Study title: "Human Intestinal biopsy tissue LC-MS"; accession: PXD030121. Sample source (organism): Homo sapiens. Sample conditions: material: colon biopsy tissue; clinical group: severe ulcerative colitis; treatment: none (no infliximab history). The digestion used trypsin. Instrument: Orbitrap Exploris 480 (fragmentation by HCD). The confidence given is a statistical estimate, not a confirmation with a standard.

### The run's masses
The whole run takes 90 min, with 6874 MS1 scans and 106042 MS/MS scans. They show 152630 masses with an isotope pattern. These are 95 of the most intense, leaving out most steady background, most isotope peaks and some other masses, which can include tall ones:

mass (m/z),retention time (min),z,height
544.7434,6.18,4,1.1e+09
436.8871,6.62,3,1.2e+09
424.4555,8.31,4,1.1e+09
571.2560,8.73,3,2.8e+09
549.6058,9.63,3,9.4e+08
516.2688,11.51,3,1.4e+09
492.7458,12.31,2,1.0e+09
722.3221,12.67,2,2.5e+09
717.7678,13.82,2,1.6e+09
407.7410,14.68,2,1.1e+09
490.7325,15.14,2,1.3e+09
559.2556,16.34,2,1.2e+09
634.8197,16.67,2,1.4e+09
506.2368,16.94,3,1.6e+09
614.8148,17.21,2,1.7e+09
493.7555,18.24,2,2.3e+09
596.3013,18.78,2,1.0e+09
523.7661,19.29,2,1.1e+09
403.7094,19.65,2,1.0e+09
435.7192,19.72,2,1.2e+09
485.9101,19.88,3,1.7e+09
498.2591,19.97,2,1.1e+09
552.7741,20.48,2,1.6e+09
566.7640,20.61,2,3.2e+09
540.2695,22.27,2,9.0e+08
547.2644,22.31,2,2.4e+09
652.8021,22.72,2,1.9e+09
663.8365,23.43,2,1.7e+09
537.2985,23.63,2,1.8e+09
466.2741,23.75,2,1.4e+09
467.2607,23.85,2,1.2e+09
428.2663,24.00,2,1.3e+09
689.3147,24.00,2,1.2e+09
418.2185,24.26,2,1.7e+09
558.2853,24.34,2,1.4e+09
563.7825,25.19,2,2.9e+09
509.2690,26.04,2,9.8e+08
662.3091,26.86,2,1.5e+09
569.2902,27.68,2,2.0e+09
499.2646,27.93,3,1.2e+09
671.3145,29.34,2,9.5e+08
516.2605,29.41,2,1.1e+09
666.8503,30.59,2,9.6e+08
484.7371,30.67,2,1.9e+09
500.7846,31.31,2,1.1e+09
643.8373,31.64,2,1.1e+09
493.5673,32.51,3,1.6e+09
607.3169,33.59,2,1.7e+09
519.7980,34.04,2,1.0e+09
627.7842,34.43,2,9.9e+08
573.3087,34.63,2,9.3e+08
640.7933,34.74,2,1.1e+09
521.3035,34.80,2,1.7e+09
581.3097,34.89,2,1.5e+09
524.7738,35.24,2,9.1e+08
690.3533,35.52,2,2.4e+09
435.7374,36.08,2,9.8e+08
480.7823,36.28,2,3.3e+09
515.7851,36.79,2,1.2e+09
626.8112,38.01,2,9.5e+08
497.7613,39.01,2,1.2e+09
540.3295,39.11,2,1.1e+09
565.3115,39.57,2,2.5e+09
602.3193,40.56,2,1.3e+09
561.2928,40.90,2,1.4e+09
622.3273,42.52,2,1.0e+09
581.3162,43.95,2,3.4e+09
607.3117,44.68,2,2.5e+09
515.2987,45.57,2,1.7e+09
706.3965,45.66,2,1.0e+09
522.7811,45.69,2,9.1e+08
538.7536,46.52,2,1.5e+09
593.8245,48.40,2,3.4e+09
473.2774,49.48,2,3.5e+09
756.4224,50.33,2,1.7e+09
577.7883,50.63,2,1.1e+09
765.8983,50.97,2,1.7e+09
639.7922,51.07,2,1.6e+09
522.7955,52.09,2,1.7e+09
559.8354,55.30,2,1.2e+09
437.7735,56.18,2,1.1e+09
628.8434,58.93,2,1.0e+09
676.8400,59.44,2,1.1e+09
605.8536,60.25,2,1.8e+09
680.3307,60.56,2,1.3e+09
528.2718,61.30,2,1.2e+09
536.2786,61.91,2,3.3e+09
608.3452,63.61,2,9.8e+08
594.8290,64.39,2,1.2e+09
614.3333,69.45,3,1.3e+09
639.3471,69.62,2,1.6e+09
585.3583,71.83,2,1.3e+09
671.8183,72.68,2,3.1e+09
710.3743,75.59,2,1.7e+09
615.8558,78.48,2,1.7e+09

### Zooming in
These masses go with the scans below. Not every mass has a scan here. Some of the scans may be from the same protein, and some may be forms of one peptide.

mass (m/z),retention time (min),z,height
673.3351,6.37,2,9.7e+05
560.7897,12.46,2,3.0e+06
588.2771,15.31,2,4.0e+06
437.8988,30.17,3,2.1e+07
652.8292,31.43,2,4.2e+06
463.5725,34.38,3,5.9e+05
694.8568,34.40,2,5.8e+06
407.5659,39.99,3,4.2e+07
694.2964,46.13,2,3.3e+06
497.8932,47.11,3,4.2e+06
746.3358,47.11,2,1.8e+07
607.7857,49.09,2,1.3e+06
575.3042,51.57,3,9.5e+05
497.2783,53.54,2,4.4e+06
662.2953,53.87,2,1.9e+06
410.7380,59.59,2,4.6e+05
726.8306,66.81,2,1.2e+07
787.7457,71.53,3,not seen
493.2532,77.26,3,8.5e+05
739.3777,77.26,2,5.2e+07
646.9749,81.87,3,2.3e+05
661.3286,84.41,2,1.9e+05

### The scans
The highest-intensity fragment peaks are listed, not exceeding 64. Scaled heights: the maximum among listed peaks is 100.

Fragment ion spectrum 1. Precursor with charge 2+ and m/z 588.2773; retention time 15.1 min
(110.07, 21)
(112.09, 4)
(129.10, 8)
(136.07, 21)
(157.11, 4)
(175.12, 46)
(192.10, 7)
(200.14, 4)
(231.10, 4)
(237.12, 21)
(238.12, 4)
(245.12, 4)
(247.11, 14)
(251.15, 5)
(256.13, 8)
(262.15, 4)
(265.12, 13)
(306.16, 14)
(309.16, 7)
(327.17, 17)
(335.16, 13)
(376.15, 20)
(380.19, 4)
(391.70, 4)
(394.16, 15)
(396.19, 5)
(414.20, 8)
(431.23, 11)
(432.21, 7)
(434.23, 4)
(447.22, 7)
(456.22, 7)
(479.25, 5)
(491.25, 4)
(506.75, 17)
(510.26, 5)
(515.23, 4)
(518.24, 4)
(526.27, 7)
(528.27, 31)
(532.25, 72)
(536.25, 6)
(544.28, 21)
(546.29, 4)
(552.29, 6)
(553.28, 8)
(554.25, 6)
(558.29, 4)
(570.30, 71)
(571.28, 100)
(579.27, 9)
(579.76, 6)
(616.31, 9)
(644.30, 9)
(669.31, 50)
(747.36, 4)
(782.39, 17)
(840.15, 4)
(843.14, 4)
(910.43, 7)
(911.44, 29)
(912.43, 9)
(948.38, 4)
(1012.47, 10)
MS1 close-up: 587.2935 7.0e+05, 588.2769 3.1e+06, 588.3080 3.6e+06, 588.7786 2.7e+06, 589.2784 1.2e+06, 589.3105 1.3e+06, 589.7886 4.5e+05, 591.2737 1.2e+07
Peptide: YTEIHPEMR (99%)
Protein: ADP-ribosyl cyclase/cyclic ADP-ribose hydrolase 1 (CD38, P28907)
Assignments: 532.25: y4; 669.31: y5; 175.12: y1; 911.44: y7; 136.07: Y immonium; 110.07: H immonium; 237.12: a2; 376.15: b3-H2O; 506.75: y8++; 782.39: y6; 394.16: b3; 247.11: b2-H2O; 306.16: y2; 335.16: y5++; 265.12: b2; 1012.47: y8; 644.30: b5; 579.27: prec-H2O++; 456.22: y7++; 447.22: y7-H2O++; 579.76: prec-NH3++; 251.15: int(IH); 391.70: y6++; 112.09: R-NH3 immonium; 157.11: y1-H2O; 380.19: int(EIH); 231.10: int(TE); 515.23: y4-NH3

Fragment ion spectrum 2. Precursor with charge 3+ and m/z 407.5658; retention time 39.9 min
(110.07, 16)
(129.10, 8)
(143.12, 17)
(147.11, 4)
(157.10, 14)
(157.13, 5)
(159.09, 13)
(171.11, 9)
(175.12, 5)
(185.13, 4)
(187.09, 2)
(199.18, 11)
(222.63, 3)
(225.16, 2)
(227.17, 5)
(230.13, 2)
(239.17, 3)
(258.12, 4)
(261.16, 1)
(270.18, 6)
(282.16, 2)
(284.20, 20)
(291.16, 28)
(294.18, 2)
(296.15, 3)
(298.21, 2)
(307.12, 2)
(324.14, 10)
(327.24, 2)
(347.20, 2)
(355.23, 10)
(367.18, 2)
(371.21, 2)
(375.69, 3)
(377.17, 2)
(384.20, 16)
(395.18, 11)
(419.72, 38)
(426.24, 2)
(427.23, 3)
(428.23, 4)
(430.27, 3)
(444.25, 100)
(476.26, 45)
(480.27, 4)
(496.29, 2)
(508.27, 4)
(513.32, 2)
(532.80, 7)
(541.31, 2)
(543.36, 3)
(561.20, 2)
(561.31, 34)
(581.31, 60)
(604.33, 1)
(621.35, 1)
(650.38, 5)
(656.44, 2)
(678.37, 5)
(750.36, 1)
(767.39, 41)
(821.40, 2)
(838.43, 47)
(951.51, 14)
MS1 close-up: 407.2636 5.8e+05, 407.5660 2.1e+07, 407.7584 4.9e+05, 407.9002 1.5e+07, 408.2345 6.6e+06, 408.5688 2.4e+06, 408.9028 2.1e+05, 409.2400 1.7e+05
Peptide: VGIIAWHPTAR (99%)
Protein: Coronin-1B (CORO1B, Q9BR76)
Assignments: 444.25: y4; 581.31: y5; 838.43: y7; 476.26: y8++; 767.39: y6; 419.72: y7++; 561.31: y10++; 291.16: y5++; 284.20: int(GII); 143.12: int(GI-CO); 384.20: y6++; 110.07: H immonium; 157.10: b2; 951.51: y8; 159.09: W immonium; 199.18: int(II-CO); 395.18: int(AWH); 324.14: int(WH); 355.23: int(GIIA); 171.11: int(GI); 129.10: a2; 532.80: y9++; 270.18: b3; 175.12: y1; 157.13: int(IA-CO); 227.17: int(II); 508.27: int(IAWH); 185.13: int(IA); 258.12: int(AW); 222.63: y4++; 427.23: y4-NH3; 296.15: int(WH-CO); 375.69: y6-NH3++; 426.24: y4-H2O; 347.20: y3; 821.40: y7-NH3; 371.21: int(IAW); 298.21: int(IIA); 230.13: int(AW-CO); 282.16: y5-H2O++

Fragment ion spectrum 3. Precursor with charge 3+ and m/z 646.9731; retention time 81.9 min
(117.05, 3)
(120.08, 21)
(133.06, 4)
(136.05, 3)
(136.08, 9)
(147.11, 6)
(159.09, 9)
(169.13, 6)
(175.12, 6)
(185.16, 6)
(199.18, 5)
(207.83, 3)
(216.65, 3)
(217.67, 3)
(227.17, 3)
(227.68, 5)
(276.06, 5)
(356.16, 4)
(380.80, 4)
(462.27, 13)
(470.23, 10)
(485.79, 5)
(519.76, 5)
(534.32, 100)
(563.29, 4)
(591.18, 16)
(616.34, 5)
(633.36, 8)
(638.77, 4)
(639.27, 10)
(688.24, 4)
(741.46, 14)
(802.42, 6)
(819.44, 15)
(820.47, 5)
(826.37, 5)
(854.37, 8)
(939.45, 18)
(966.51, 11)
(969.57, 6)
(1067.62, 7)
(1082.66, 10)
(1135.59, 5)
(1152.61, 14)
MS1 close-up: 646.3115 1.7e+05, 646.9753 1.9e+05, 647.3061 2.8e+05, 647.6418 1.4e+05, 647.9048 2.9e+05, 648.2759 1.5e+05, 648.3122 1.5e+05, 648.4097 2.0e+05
Peptide: DC[Carbamidomethyl]SNNPVSVFWK[Carbamyl]TVSR (90%)
Protein: ADP-ribosyl cyclase/cyclic ADP-ribose hydrolase 1 (CD38, P28907)
Assignments: 120.08: F immonium; 591.18: b5; 819.44: y6; 1152.61: y9; 462.27: y4; 966.51: y7; 159.09: W immonium; 633.36: y5; 802.42: y6-NH3; 175.12: y1; 1135.59: y9-NH3; 276.06: b2; 616.34: y5-NH3; 688.24: b6

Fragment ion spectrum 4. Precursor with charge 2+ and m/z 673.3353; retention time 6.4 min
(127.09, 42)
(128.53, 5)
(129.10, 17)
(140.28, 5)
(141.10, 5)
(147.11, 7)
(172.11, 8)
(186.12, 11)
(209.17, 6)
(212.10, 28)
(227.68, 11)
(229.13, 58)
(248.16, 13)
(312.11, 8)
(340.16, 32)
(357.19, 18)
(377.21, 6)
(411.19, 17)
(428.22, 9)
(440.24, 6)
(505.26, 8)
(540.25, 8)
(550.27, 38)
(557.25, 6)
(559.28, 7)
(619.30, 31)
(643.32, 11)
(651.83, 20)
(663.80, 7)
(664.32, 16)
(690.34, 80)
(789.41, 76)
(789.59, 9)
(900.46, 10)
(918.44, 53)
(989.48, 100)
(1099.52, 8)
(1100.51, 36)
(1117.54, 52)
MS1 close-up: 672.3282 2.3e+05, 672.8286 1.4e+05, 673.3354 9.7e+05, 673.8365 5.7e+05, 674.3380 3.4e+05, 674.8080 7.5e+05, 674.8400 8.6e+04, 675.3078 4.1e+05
Peptide: GK[Carbamyl]QAEVANQETK (90%)
Protein: Non-histone chromosomal protein HMG-14 (HMGN1, P05114)
Assignments: 989.48: y9; 690.34: y6; 789.41: y7; 229.13: b2; 918.44: y8; 1117.54: y10; 550.27: y10-H2O++; 1100.51: y10-NH3; 340.16: b3-NH3; 619.30: y5; 212.10: b2-NH3; 357.19: b3; 129.10: y1-H2O; 411.19: b4-NH3; 248.16: y2; 900.46: y8-H2O; 428.22: b4; 540.25: b5-NH3; 1099.52: y10-H2O; 505.26: y4; 147.11: y1; 559.28: y10++; 377.21: y3

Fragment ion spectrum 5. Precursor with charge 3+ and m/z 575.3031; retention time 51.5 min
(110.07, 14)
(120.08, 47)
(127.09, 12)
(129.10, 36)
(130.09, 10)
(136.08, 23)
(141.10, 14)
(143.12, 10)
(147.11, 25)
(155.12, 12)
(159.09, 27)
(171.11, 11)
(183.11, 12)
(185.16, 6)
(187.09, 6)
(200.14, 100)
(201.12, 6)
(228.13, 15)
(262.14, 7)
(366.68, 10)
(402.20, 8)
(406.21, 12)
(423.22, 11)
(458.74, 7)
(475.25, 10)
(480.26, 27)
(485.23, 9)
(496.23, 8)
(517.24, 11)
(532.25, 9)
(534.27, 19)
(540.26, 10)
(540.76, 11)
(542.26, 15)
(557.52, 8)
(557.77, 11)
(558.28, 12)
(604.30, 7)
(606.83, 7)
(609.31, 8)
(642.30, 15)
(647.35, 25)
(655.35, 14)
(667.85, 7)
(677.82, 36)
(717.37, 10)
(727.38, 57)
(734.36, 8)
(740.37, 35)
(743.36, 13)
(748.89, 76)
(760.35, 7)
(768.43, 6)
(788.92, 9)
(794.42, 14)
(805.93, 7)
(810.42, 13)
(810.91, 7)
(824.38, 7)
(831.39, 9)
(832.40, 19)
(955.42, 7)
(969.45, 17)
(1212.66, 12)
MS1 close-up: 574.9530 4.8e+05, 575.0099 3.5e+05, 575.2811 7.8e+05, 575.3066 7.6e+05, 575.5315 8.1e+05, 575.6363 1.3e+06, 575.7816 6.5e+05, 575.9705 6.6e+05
Peptide: NIYRPDK[Carbamyl]FLQC[Carbamidomethyl]VK (85%)
Protein: ADP-ribosyl cyclase/cyclic ADP-ribose hydrolase 1 (CD38, P28907)
Assignments: 200.14: a2; 748.89: y11++; 120.08: F immonium; 129.10: y1-H2O; 740.37: y11-NH3++; 147.11: y1; 647.35: y5; 136.08: Y immonium; 534.27: y4; 228.13: b2; 794.42: y6; 406.21: y3; 517.24: y4-NH3; 130.09: y1-NH3; 532.25: int(YRPD)

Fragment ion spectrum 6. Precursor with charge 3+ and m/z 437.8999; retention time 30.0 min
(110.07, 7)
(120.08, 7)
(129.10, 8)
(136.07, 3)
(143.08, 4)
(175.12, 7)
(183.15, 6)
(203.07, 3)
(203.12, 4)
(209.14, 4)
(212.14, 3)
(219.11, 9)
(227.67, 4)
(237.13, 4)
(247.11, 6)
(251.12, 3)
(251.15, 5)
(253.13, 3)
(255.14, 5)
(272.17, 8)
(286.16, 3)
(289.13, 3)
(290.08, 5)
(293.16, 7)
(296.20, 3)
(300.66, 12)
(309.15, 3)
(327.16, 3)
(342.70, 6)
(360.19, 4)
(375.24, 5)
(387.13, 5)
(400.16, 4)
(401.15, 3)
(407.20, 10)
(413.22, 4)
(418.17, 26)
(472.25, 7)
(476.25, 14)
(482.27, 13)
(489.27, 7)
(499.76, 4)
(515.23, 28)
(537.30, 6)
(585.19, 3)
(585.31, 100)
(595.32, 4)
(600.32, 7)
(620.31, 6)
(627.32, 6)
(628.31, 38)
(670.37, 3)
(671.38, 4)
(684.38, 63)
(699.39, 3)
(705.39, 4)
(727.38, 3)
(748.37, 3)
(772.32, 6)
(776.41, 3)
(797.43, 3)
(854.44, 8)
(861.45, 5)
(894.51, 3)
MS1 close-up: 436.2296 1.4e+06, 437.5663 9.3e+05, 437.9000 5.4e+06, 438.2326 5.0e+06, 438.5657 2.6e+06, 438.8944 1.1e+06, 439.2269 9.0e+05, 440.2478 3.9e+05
Peptide: KC[Carbamidomethyl]EPIVMT[Dehydrated]VPR (85%)
Protein: Coronin-1B (CORO1B, Q9BR76)
Assignments: 585.31: y5; 684.38: y6; 628.31: b5; 515.23: b4; 418.17: b3; 272.17: y2; 293.16: y5++; 600.32: a5; 175.12: y1; 342.70: y6++; 290.08: int(C[Carbamidomethyl]E); 255.14: y2-NH3; 387.13: int(C[Carbamidomethyl]EP); 413.22: int(VMT[Dehydrated]V); 400.16: b3-H2O; 894.51: y8; 401.15: b3-NH3; 289.13: b2; 727.38: b6

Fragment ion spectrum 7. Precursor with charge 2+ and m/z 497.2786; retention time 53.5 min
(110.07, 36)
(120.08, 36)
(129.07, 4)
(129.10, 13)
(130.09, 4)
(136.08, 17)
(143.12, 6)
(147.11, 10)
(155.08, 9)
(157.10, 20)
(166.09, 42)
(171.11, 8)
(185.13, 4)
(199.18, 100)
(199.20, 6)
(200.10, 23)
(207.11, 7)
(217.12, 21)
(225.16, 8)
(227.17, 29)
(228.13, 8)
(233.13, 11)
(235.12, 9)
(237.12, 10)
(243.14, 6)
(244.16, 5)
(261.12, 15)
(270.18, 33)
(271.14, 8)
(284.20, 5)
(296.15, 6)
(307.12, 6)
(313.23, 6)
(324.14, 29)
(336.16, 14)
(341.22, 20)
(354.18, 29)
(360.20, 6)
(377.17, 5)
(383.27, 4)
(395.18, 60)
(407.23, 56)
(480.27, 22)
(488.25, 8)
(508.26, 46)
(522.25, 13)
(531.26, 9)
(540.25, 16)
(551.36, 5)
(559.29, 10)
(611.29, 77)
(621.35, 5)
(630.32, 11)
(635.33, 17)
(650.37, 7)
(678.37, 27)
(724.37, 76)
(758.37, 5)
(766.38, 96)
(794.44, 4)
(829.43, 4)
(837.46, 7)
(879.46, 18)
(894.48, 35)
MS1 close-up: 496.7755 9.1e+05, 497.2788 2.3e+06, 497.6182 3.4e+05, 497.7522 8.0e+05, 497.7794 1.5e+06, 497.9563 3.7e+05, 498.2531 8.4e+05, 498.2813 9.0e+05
Compared with scan 2, the neutral mass is about 227.13 Da lighter. The peaks in common include scan 2's b2 and b3. Shifted by that mass: that scan's y4 to 217.12 (y2 here), y5 to 354.18 (y3 here), y6 to 540.25 (y4 here), y7 to 611.29 (y5 here), y8 to 724.37 (y6 here).
Peptide: VGIIAWHPT (99%)
Protein: Coronin-1B (CORO1B, Q9BR76)
Assignments: 611.29: y5; 724.37: y6; 395.18: int(AWH); 508.26: int(IAWH); 110.07: H immonium; 894.48: y8; 270.18: b3; 354.18: y3; 217.12: y2; 157.10: b2; 540.25: y4; 336.16: y3-H2O; 129.10: a2; 837.46: y7; 284.20: int(GII); 383.27: b4

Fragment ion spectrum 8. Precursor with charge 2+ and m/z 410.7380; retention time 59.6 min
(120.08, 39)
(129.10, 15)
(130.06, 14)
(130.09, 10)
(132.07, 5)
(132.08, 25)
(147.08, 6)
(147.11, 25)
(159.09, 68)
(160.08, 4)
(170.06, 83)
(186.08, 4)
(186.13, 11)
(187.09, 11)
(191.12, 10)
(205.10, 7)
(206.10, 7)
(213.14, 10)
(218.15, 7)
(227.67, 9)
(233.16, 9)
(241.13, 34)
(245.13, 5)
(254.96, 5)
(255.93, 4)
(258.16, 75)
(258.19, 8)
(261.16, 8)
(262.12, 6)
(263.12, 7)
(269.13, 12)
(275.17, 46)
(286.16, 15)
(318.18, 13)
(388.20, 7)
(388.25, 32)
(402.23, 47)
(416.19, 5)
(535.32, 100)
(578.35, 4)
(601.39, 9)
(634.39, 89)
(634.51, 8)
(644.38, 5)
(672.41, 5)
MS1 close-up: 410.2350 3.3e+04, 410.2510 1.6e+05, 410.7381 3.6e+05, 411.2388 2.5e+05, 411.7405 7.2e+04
Peptide: WVFIGAK (99%)
Protein: Protein FAM3D (FAM3D, Q96BQ1)
Assignments: 535.32: y5; 634.39: y6; 258.16: a2; 159.09: W immonium; 402.23: prec-NH3++; 275.17: y3; 120.08: F immonium; 388.25: y4; 147.11: y1; 286.16: b2; 129.10: y1-H2O; 318.18: int(FIG); 130.09: y1-NH3; 233.16: int(FI-CO); 261.16: int(FI); 218.15: y2

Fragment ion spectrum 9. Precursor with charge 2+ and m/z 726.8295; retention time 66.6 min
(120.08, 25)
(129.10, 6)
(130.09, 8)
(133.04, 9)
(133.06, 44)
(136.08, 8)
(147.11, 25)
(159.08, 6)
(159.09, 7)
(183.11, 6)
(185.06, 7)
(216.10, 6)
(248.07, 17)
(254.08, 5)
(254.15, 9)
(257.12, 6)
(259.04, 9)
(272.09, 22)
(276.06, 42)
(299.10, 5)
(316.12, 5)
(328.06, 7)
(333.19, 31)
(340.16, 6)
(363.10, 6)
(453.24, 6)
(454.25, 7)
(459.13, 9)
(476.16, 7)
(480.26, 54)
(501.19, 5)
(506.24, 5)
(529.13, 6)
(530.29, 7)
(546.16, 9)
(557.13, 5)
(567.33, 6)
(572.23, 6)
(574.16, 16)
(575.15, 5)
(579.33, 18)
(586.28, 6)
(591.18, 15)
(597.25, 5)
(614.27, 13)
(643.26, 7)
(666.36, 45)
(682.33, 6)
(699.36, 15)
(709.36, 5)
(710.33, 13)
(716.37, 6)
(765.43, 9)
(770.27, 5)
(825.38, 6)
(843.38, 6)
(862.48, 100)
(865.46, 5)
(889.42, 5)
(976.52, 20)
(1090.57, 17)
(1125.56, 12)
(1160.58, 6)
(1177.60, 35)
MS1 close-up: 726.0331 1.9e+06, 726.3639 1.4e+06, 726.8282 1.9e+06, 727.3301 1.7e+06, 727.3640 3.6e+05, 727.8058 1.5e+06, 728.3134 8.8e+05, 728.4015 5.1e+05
Against scan 3, this peptide measures about 486.25 Da lighter. The peaks in common include that scan's b2 and b5. Shifted by that mass: scan 3's y5 to 147.11 (y1 here), y6 to 333.19 (y2 here), y7 to 480.26 (y3 here), y9 to 666.36 (y5 here).
Peptide: DC[Carbamidomethyl]SNNPVSVFWK (99%)
Protein: ADP-ribosyl cyclase/cyclic ADP-ribose hydrolase 1 (CD38, P28907)
Assignments: 862.48: y7; 480.26: y3; 666.36: y5; 276.06: b2; 1177.60: y10; 333.19: y2; 147.11: y1; 120.08: F immonium; 976.52: y8; 579.33: y4; 1090.57: y9; 248.07: a2; 574.16: b5-NH3; 591.18: b5; 133.04: C(cam) immonium; 459.13: b4-H2O; 765.43: y6; 130.09: y1-NH3; 159.09: W immonium; 476.16: int(C[Carbamidomethyl]SNN); 530.29: int(PVSVF); 363.10: b3; 129.10: y1-H2O; 1160.58: y10-NH3; 716.37: int(PVSVFW); 316.12: int(SNN); 770.27: b7-NH3

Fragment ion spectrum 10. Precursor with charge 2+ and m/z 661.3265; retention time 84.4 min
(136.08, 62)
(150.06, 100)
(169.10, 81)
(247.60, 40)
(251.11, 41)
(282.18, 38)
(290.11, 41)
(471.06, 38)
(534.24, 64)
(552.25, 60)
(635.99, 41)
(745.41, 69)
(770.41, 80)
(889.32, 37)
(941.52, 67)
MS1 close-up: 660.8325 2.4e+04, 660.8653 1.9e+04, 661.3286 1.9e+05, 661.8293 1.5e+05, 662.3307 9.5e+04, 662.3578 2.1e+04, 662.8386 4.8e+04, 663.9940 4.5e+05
Peptide: APLPDLYPFGTM (90%)
Protein: Probable ATP-dependent RNA helicase DDX17 (DDX17, Q92841)
Assignments: 150.06: y1; 169.10: b2; 770.41: b7; 534.24: y5-H2O; 136.08: Y immonium; 552.25: y5; 251.11: y2; 290.11: y3-H2O; 282.18: b3

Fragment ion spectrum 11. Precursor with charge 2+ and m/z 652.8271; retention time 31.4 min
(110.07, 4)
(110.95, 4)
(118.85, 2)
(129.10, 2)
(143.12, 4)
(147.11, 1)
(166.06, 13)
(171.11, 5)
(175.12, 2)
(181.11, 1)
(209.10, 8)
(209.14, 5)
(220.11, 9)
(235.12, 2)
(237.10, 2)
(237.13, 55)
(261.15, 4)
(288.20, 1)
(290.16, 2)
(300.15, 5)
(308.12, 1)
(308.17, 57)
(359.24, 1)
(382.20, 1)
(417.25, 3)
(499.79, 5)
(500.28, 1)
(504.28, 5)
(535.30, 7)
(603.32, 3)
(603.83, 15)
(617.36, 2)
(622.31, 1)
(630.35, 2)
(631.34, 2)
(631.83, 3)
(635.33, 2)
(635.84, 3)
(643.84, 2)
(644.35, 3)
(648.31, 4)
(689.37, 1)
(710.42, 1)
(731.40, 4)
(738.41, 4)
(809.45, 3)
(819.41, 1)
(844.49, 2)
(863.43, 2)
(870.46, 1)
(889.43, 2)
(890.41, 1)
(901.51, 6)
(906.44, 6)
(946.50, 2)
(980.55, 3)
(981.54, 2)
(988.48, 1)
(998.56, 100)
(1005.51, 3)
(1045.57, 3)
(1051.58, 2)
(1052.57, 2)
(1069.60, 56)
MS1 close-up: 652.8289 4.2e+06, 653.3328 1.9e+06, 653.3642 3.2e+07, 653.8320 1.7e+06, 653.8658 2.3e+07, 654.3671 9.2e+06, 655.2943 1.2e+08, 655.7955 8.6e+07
Peptide: GLEVSK[Carbamyl]C[Carbamidomethyl]EIAR (40%)
Protein: Coronin-1B (CORO1B, Q9BR76), if the peptide is right
Assignments: 906.44: y7; 171.11: b2; 300.15: b3; 143.12: a2; 648.31: y5; 1005.51: y8; 175.12: y1; 359.24: y3; 988.48: y8-NH3; 819.41: y6

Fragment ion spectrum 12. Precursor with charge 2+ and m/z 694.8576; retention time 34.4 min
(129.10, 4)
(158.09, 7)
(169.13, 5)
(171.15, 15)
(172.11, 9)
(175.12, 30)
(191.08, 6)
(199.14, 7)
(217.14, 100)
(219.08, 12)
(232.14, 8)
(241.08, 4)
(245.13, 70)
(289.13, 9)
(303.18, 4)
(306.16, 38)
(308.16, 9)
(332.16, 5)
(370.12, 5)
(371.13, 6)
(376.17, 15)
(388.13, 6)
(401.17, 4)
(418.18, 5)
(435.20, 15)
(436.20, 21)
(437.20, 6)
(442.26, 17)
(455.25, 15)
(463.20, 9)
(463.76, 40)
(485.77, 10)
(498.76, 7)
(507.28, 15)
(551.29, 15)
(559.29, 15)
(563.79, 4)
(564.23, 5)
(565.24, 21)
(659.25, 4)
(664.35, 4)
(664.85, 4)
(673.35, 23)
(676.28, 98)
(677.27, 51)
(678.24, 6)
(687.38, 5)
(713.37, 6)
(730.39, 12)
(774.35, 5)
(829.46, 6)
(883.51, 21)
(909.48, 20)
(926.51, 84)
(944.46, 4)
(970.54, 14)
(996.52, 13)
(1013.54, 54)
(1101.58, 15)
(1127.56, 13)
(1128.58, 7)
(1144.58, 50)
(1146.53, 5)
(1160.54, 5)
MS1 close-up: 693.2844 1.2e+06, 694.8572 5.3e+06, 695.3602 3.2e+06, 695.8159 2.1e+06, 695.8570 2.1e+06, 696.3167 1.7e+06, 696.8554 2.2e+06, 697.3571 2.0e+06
Peptide: MIMSPVK[Carbamyl]NNVGR (90%)
Protein: Protein FAM3D (FAM3D, Q96BQ1)
Assignments: 217.14: a2; 926.51: y8; 245.13: b2; 1013.54: y9; 1144.58: y10; 463.76: y8++; 175.12: y1; 909.48: y8-NH3; 376.17: b3; 455.25: y8-NH3++; 559.29: y5; 507.28: y9++; 1127.56: y10-NH3; 996.52: y9-NH3; 730.39: y6; 219.08: int(MS); 463.20: b4; 232.14: y2; 158.09: y1-NH3; 498.76: y9-NH3++; 829.46: y7; 713.37: y6-NH3; 191.08: int(MS-CO); 332.16: int(IMS); 944.46: b8; 563.79: y10-H2O++

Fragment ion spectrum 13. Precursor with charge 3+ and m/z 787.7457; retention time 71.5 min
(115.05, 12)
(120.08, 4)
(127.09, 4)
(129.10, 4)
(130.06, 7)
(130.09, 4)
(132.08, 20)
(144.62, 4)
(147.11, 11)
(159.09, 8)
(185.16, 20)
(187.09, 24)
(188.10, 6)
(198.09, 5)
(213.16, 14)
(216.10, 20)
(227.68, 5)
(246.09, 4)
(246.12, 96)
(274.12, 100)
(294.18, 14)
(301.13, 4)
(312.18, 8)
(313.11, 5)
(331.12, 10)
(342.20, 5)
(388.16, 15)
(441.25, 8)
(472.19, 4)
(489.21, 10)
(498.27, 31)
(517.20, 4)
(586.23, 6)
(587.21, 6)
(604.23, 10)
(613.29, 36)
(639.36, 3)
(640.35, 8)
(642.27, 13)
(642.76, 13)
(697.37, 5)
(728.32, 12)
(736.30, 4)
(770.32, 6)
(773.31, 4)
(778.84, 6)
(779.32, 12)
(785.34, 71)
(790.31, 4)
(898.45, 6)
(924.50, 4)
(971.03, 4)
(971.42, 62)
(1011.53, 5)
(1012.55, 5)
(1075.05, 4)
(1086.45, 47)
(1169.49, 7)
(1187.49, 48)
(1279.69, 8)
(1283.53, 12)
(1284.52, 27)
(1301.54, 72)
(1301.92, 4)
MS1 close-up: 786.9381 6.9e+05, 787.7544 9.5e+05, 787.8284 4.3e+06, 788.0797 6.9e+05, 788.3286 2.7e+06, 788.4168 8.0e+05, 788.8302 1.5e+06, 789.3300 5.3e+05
Peptide: VLEEANQAINPK[Carbamyl]LMQLVDHR (35%)
Protein: Probable ATP-dependent RNA helicase DDX17 (DDX17, Q92841), if the peptide is right
Assignments: 185.16: a2; 213.16: b2; 1279.69: y10; 312.18: y2; 640.35: y10++; 898.45: y7; 1011.53: y8; 697.37: y11++; 342.20: b3; 1075.05: y18++; 639.36: y5

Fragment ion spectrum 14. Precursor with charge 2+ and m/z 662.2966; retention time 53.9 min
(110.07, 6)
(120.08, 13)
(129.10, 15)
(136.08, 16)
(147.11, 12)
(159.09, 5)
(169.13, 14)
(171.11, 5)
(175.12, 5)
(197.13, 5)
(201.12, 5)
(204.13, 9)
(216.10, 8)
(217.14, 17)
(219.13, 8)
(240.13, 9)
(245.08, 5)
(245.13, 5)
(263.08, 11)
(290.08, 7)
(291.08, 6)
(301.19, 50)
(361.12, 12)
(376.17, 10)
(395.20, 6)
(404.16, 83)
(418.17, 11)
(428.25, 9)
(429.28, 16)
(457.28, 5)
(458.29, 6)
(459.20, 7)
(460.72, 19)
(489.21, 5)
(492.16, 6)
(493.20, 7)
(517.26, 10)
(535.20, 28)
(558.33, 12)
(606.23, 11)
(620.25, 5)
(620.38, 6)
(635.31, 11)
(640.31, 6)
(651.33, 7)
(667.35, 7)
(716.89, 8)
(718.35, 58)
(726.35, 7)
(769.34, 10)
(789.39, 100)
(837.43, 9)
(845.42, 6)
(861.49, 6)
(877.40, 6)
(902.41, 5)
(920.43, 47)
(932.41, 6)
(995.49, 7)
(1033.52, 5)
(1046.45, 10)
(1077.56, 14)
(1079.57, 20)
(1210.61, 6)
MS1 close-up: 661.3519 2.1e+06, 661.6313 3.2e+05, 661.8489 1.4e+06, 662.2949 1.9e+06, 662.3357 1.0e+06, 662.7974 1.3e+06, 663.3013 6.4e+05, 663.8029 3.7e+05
Peptide: C[Pyro-carbamidomethyl]FLMAC[Carbamidomethyl]EKPGK (75%)
Protein: Cytochrome c oxidase assembly factor 7 (COA7, Q96BR5), if the peptide is right
Assignments: 789.39: y7; 404.16: b3; 718.35: y6; 301.19: y3; 920.43: y8; 535.20: b4; 460.72: y8++; 217.14: int(LM-CO); 429.28: y4; 129.10: y1-H2O; 120.08: F immonium; 147.11: y1; 558.33: y5; 361.12: int(AC[Carbamidomethyl]E); 606.23: b5; 418.17: int(C[Carbamidomethyl]EK); 263.08: a2; 517.26: y9++; 376.17: a3; 204.13: y2; 290.08: int(C[Carbamidomethyl]E); 492.16: int(MAC[Carbamidomethyl]E); 395.20: y7++; 291.08: b2; 1033.52: y9; 245.13: int(LM); 489.21: int(AC[Carbamidomethyl]EK); 902.41: y8-H2O

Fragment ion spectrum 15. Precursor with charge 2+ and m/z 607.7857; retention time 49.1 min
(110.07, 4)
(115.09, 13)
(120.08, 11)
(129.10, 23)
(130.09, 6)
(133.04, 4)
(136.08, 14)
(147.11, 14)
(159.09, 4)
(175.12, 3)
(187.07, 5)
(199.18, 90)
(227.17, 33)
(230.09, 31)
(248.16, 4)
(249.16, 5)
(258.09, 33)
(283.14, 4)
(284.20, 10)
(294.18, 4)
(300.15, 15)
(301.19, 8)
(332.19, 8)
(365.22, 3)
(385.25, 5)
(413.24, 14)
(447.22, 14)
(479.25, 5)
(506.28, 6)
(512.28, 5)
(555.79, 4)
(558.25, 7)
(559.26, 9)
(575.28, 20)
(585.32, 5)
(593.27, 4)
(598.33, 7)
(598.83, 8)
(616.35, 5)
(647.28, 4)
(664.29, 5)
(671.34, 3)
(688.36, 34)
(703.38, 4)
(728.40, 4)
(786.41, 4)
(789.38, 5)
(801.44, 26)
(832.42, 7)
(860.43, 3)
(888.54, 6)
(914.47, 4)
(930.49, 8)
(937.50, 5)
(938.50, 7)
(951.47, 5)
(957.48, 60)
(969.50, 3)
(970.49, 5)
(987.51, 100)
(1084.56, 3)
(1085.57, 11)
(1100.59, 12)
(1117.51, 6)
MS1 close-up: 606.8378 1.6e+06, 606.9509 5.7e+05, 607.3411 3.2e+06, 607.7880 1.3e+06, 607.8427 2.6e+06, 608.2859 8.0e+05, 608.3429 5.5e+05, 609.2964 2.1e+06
Peptide: PC[Carbamidomethyl]PANYFAFK (99%)
Protein: Protein FAM3D (FAM3D, Q96BQ1)
Assignments: 957.48: y8; 258.09: b2; 230.09: a2; 129.10: y1-H2O; 136.08: Y immonium; 147.11: y1; 120.08: F immonium; 559.26: y9++; 1117.51: y9; 130.09: y1-NH3; 479.25: y8++; 512.28: y4; 133.04: C(cam) immonium; 294.18: y2; 593.27: int(PANYF); 283.14: int(PAN); 860.43: y7; 365.22: y3

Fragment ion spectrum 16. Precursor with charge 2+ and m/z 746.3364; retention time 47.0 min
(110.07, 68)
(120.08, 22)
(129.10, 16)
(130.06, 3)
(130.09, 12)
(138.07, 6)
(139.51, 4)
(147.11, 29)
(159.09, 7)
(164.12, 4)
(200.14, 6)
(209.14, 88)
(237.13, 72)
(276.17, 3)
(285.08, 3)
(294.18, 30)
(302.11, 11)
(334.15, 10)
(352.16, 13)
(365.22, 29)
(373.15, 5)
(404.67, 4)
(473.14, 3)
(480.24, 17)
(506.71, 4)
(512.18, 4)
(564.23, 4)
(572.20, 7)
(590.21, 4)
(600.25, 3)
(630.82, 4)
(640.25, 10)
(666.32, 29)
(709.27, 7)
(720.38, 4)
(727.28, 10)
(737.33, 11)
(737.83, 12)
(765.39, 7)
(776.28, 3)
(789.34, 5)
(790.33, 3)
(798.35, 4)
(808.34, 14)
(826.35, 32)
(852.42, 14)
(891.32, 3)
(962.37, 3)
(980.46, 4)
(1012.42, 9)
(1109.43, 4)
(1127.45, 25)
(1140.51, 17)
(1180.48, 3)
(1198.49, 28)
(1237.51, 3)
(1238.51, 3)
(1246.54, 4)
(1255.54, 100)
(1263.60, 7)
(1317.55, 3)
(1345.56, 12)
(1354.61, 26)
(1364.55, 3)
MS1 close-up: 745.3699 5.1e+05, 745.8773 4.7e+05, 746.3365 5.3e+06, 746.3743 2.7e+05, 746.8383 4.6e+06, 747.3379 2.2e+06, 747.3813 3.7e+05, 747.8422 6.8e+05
Peptide: HVDC[Carbamidomethyl]QSVWDAFK (99%)
Protein: ADP-ribosyl cyclase/cyclic ADP-ribose hydrolase 1 (CD38, P28907)
Assignments: 1255.54: y10; 209.14: a2; 237.13: b2; 110.07: H immonium; 826.35: b7; 294.18: y2; 365.22: y3; 147.11: y1; 666.32: y5; 1198.49: b10; 1354.61: y11; 1127.45: b9; 120.08: F immonium; 480.24: y4; 1140.51: y9; 129.10: y1-H2O; 852.42: y7; 808.34: b7-H2O; 352.16: b3; 1345.56: b11; 737.83: prec-NH3++; 130.09: y1-NH3; 302.11: int(WD); 737.33: prec-H2O++; 727.28: b6; 334.15: b3-H2O; 640.25: b5; 1012.42: b8; 709.27: b6-H2O; 159.09: W immonium; 765.39: y6; 373.15: int(WDA); 506.71: b8++; 404.67: b7-H2O++; 564.23: b9++; 1180.48: b10-H2O; 276.17: y2-H2O; 1238.51: y10-NH3

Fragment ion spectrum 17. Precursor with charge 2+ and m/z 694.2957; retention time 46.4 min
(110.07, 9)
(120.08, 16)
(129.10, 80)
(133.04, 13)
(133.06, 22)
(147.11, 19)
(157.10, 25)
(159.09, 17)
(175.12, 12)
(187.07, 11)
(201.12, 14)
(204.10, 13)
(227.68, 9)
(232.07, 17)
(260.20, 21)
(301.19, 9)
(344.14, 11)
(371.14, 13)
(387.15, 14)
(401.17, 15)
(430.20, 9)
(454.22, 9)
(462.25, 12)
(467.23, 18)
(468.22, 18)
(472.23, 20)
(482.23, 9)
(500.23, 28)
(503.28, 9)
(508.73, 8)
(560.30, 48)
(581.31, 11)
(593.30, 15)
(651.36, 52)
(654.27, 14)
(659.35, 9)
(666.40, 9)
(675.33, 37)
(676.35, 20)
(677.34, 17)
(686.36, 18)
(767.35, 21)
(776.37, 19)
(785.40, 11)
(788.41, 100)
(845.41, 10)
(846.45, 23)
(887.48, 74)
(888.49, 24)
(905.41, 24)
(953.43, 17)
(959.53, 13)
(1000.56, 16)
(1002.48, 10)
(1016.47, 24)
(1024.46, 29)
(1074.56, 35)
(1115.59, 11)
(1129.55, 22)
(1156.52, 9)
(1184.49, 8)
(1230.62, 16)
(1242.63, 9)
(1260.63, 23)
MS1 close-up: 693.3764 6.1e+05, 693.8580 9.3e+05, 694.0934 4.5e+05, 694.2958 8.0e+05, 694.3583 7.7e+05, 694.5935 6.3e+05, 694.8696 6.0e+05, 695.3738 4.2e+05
Peptide: AC[Carbamidomethyl]DLGHIWAC[Carbamidomethyl]AN (90%)
Protein: Cytochrome c oxidase assembly factor 7 (COA7, Q96BR5)
Assignments: 1024.46: b9; 133.06: y1; 767.35: b7; 232.07: b2; 159.09: W immonium; 953.43: b8; 654.27: b6; 133.04: C(cam) immonium; 204.10: y2; 187.07: y2-NH3; 1156.52: y10; 110.07: H immonium; 1184.49: b10

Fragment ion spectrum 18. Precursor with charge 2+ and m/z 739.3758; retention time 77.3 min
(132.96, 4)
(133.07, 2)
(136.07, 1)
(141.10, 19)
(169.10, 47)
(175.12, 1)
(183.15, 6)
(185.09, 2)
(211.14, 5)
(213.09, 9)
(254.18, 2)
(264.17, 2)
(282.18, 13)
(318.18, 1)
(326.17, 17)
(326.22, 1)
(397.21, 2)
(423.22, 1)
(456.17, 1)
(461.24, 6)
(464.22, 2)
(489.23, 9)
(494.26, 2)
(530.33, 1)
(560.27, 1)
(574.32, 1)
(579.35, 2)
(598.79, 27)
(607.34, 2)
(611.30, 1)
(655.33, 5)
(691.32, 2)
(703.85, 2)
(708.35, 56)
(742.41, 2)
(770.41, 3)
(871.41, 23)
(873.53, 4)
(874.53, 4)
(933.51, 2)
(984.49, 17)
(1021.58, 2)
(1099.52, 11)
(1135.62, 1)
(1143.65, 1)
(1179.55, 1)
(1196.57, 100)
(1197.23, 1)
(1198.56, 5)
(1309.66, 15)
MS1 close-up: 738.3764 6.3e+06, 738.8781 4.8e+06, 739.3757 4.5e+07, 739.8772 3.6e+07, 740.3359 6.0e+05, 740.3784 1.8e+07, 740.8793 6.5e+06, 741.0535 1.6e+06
Against scan 10, the neutral mass is about 156.10 Da heavier. Recurring here: scan 10's b2, b3 and b7. Shifted by that mass: scan 10's y5 to 708.35 (y6 here).
Peptide: APLPDLYPFGTMR (99%)
Protein: Probable ATP-dependent RNA helicase DDX17 (DDX17, Q92841)
Assignments: 1196.57: y10; 708.35: y6; 169.10: b2; 598.79: y10++; 871.41: y7; 141.10: a2; 984.49: y8; 326.17: int(LPD); 1309.66: y11; 282.18: b3; 1099.52: y9; 213.09: int(PD); 489.23: int(PDLY); 183.15: int(PL-CO); 655.33: y11++; 211.14: int(PL); 770.41: b7; 494.26: b5; 185.09: int(PD-CO); 607.34: b6; 703.85: y12++; 264.17: b3-H2O; 742.41: a7; 691.32: y6-NH3; 254.18: a3; 579.35: a6; 464.22: y4; 136.07: Y immonium; 611.30: y5; 175.12: y1; 1179.55: y10-NH3; 423.22: int(PLPD)

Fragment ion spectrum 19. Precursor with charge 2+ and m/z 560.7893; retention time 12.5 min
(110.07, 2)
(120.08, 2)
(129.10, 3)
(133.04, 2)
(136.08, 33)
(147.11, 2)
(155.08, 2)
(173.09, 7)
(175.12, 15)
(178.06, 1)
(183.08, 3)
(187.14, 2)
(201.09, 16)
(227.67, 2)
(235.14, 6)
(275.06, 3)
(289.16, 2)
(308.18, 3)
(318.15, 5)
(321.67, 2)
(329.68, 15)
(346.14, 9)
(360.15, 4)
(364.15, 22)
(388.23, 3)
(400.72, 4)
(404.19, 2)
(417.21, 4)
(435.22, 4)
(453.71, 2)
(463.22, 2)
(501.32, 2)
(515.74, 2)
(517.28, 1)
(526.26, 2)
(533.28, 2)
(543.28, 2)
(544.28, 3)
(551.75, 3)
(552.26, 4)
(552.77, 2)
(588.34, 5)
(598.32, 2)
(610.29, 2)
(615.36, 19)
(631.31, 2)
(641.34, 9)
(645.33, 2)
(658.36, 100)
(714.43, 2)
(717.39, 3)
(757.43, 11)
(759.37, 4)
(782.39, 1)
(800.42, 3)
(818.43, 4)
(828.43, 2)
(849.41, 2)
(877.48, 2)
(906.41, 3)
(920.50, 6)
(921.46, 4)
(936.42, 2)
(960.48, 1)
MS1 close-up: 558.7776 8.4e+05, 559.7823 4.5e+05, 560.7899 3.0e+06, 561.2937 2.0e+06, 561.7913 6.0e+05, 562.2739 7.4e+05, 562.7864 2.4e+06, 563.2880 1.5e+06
Peptide: EAYVPSK[Carbamyl]QR (90%)
Protein: Coronin-1B (CORO1B, Q9BR76)
Assignments: 658.36: y5; 136.08: Y immonium; 364.15: b3; 201.09: b2; 329.68: y5++; 175.12: y1; 757.43: y6; 346.14: b3-H2O; 641.34: y5-NH3; 173.09: a2; 920.50: y7; 435.22: a4; 544.28: y4-NH3; 183.08: b2-H2O; 463.22: b4

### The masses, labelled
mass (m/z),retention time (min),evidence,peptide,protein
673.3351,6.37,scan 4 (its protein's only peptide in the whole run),GK[Carbamyl]QAEVANQETK,HMGN1 (rests on one peptide)
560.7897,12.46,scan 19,EAYVPSK[Carbamyl]QR,CORO1B
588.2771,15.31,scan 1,YTEIHPEMR,CD38
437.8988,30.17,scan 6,KC[Carbamidomethyl]EPIVMT[Dehydrated]VPR,CORO1B
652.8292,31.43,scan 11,GLEVSK[Carbamyl]C[Carbamidomethyl]EIAR (only a guess),"CORO1B, if the peptide is right"
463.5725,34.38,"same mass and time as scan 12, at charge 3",MIMSPVK[Carbamyl]NNVGR,FAM3D
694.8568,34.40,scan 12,MIMSPVK[Carbamyl]NNVGR,FAM3D
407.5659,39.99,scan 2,VGIIAWHPTAR,CORO1B
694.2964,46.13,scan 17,AC[Carbamidomethyl]DLGHIWAC[Carbamidomethyl]AN,COA7
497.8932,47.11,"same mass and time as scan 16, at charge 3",HVDC[Carbamidomethyl]QSVWDAFK,CD38
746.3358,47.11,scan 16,HVDC[Carbamidomethyl]QSVWDAFK,CD38
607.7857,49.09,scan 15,PC[Carbamidomethyl]PANYFAFK,FAM3D
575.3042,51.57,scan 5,NIYRPDK[Carbamyl]FLQC[Carbamidomethyl]VK,CD38
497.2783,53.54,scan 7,VGIIAWHPT,CORO1B
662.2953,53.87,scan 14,C[Pyro-carbamidomethyl]FLMAC[Carbamidomethyl]EKPGK (uncertain),"COA7, if the peptide is right"
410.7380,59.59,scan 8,WVFIGAK,FAM3D
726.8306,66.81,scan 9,DC[Carbamidomethyl]SNNPVSVFWK,CD38
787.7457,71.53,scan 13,VLEEANQAINPK[Carbamyl]LMQLVDHR (only a guess),"DDX17, if the peptide is right"
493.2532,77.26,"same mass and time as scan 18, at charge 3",APLPDLYPFGTMR,DDX17
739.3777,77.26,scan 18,APLPDLYPFGTMR,DDX17
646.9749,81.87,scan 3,DC[Carbamidomethyl]SNNPVSVFWK[Carbamyl]TVSR,CD38
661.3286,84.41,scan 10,APLPDLYPFGTM,DDX17

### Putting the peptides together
- Scans 1, 3, 5, 9 and 16: 5 peptides of ADP-ribosyl cyclase/cyclic ADP-ribose hydrolase 1 (CD38, P28907). These scans cover residues 70-90, 179-194 and 277-289 of its 300 residues.
- Scans 2, 6, 7 and 19: 4 peptides of Coronin-1B (CORO1B, Q9BR76). These scans cover residues 135-145, 344-354 and 394-402 of its 489 residues. Scan 11 may belong here too.
- Scans 8, 12 and 15: 3 peptides of Protein FAM3D (FAM3D, Q96BQ1). These scans cover residues 60-69, 88-99 and 179-185 of its 224 residues.
- Scans 10 and 18: 2 peptides of Probable ATP-dependent RNA helicase DDX17 (DDX17, Q92841). These scans cover residues 69-81 of its 729 residues. Scan 13 may belong here too.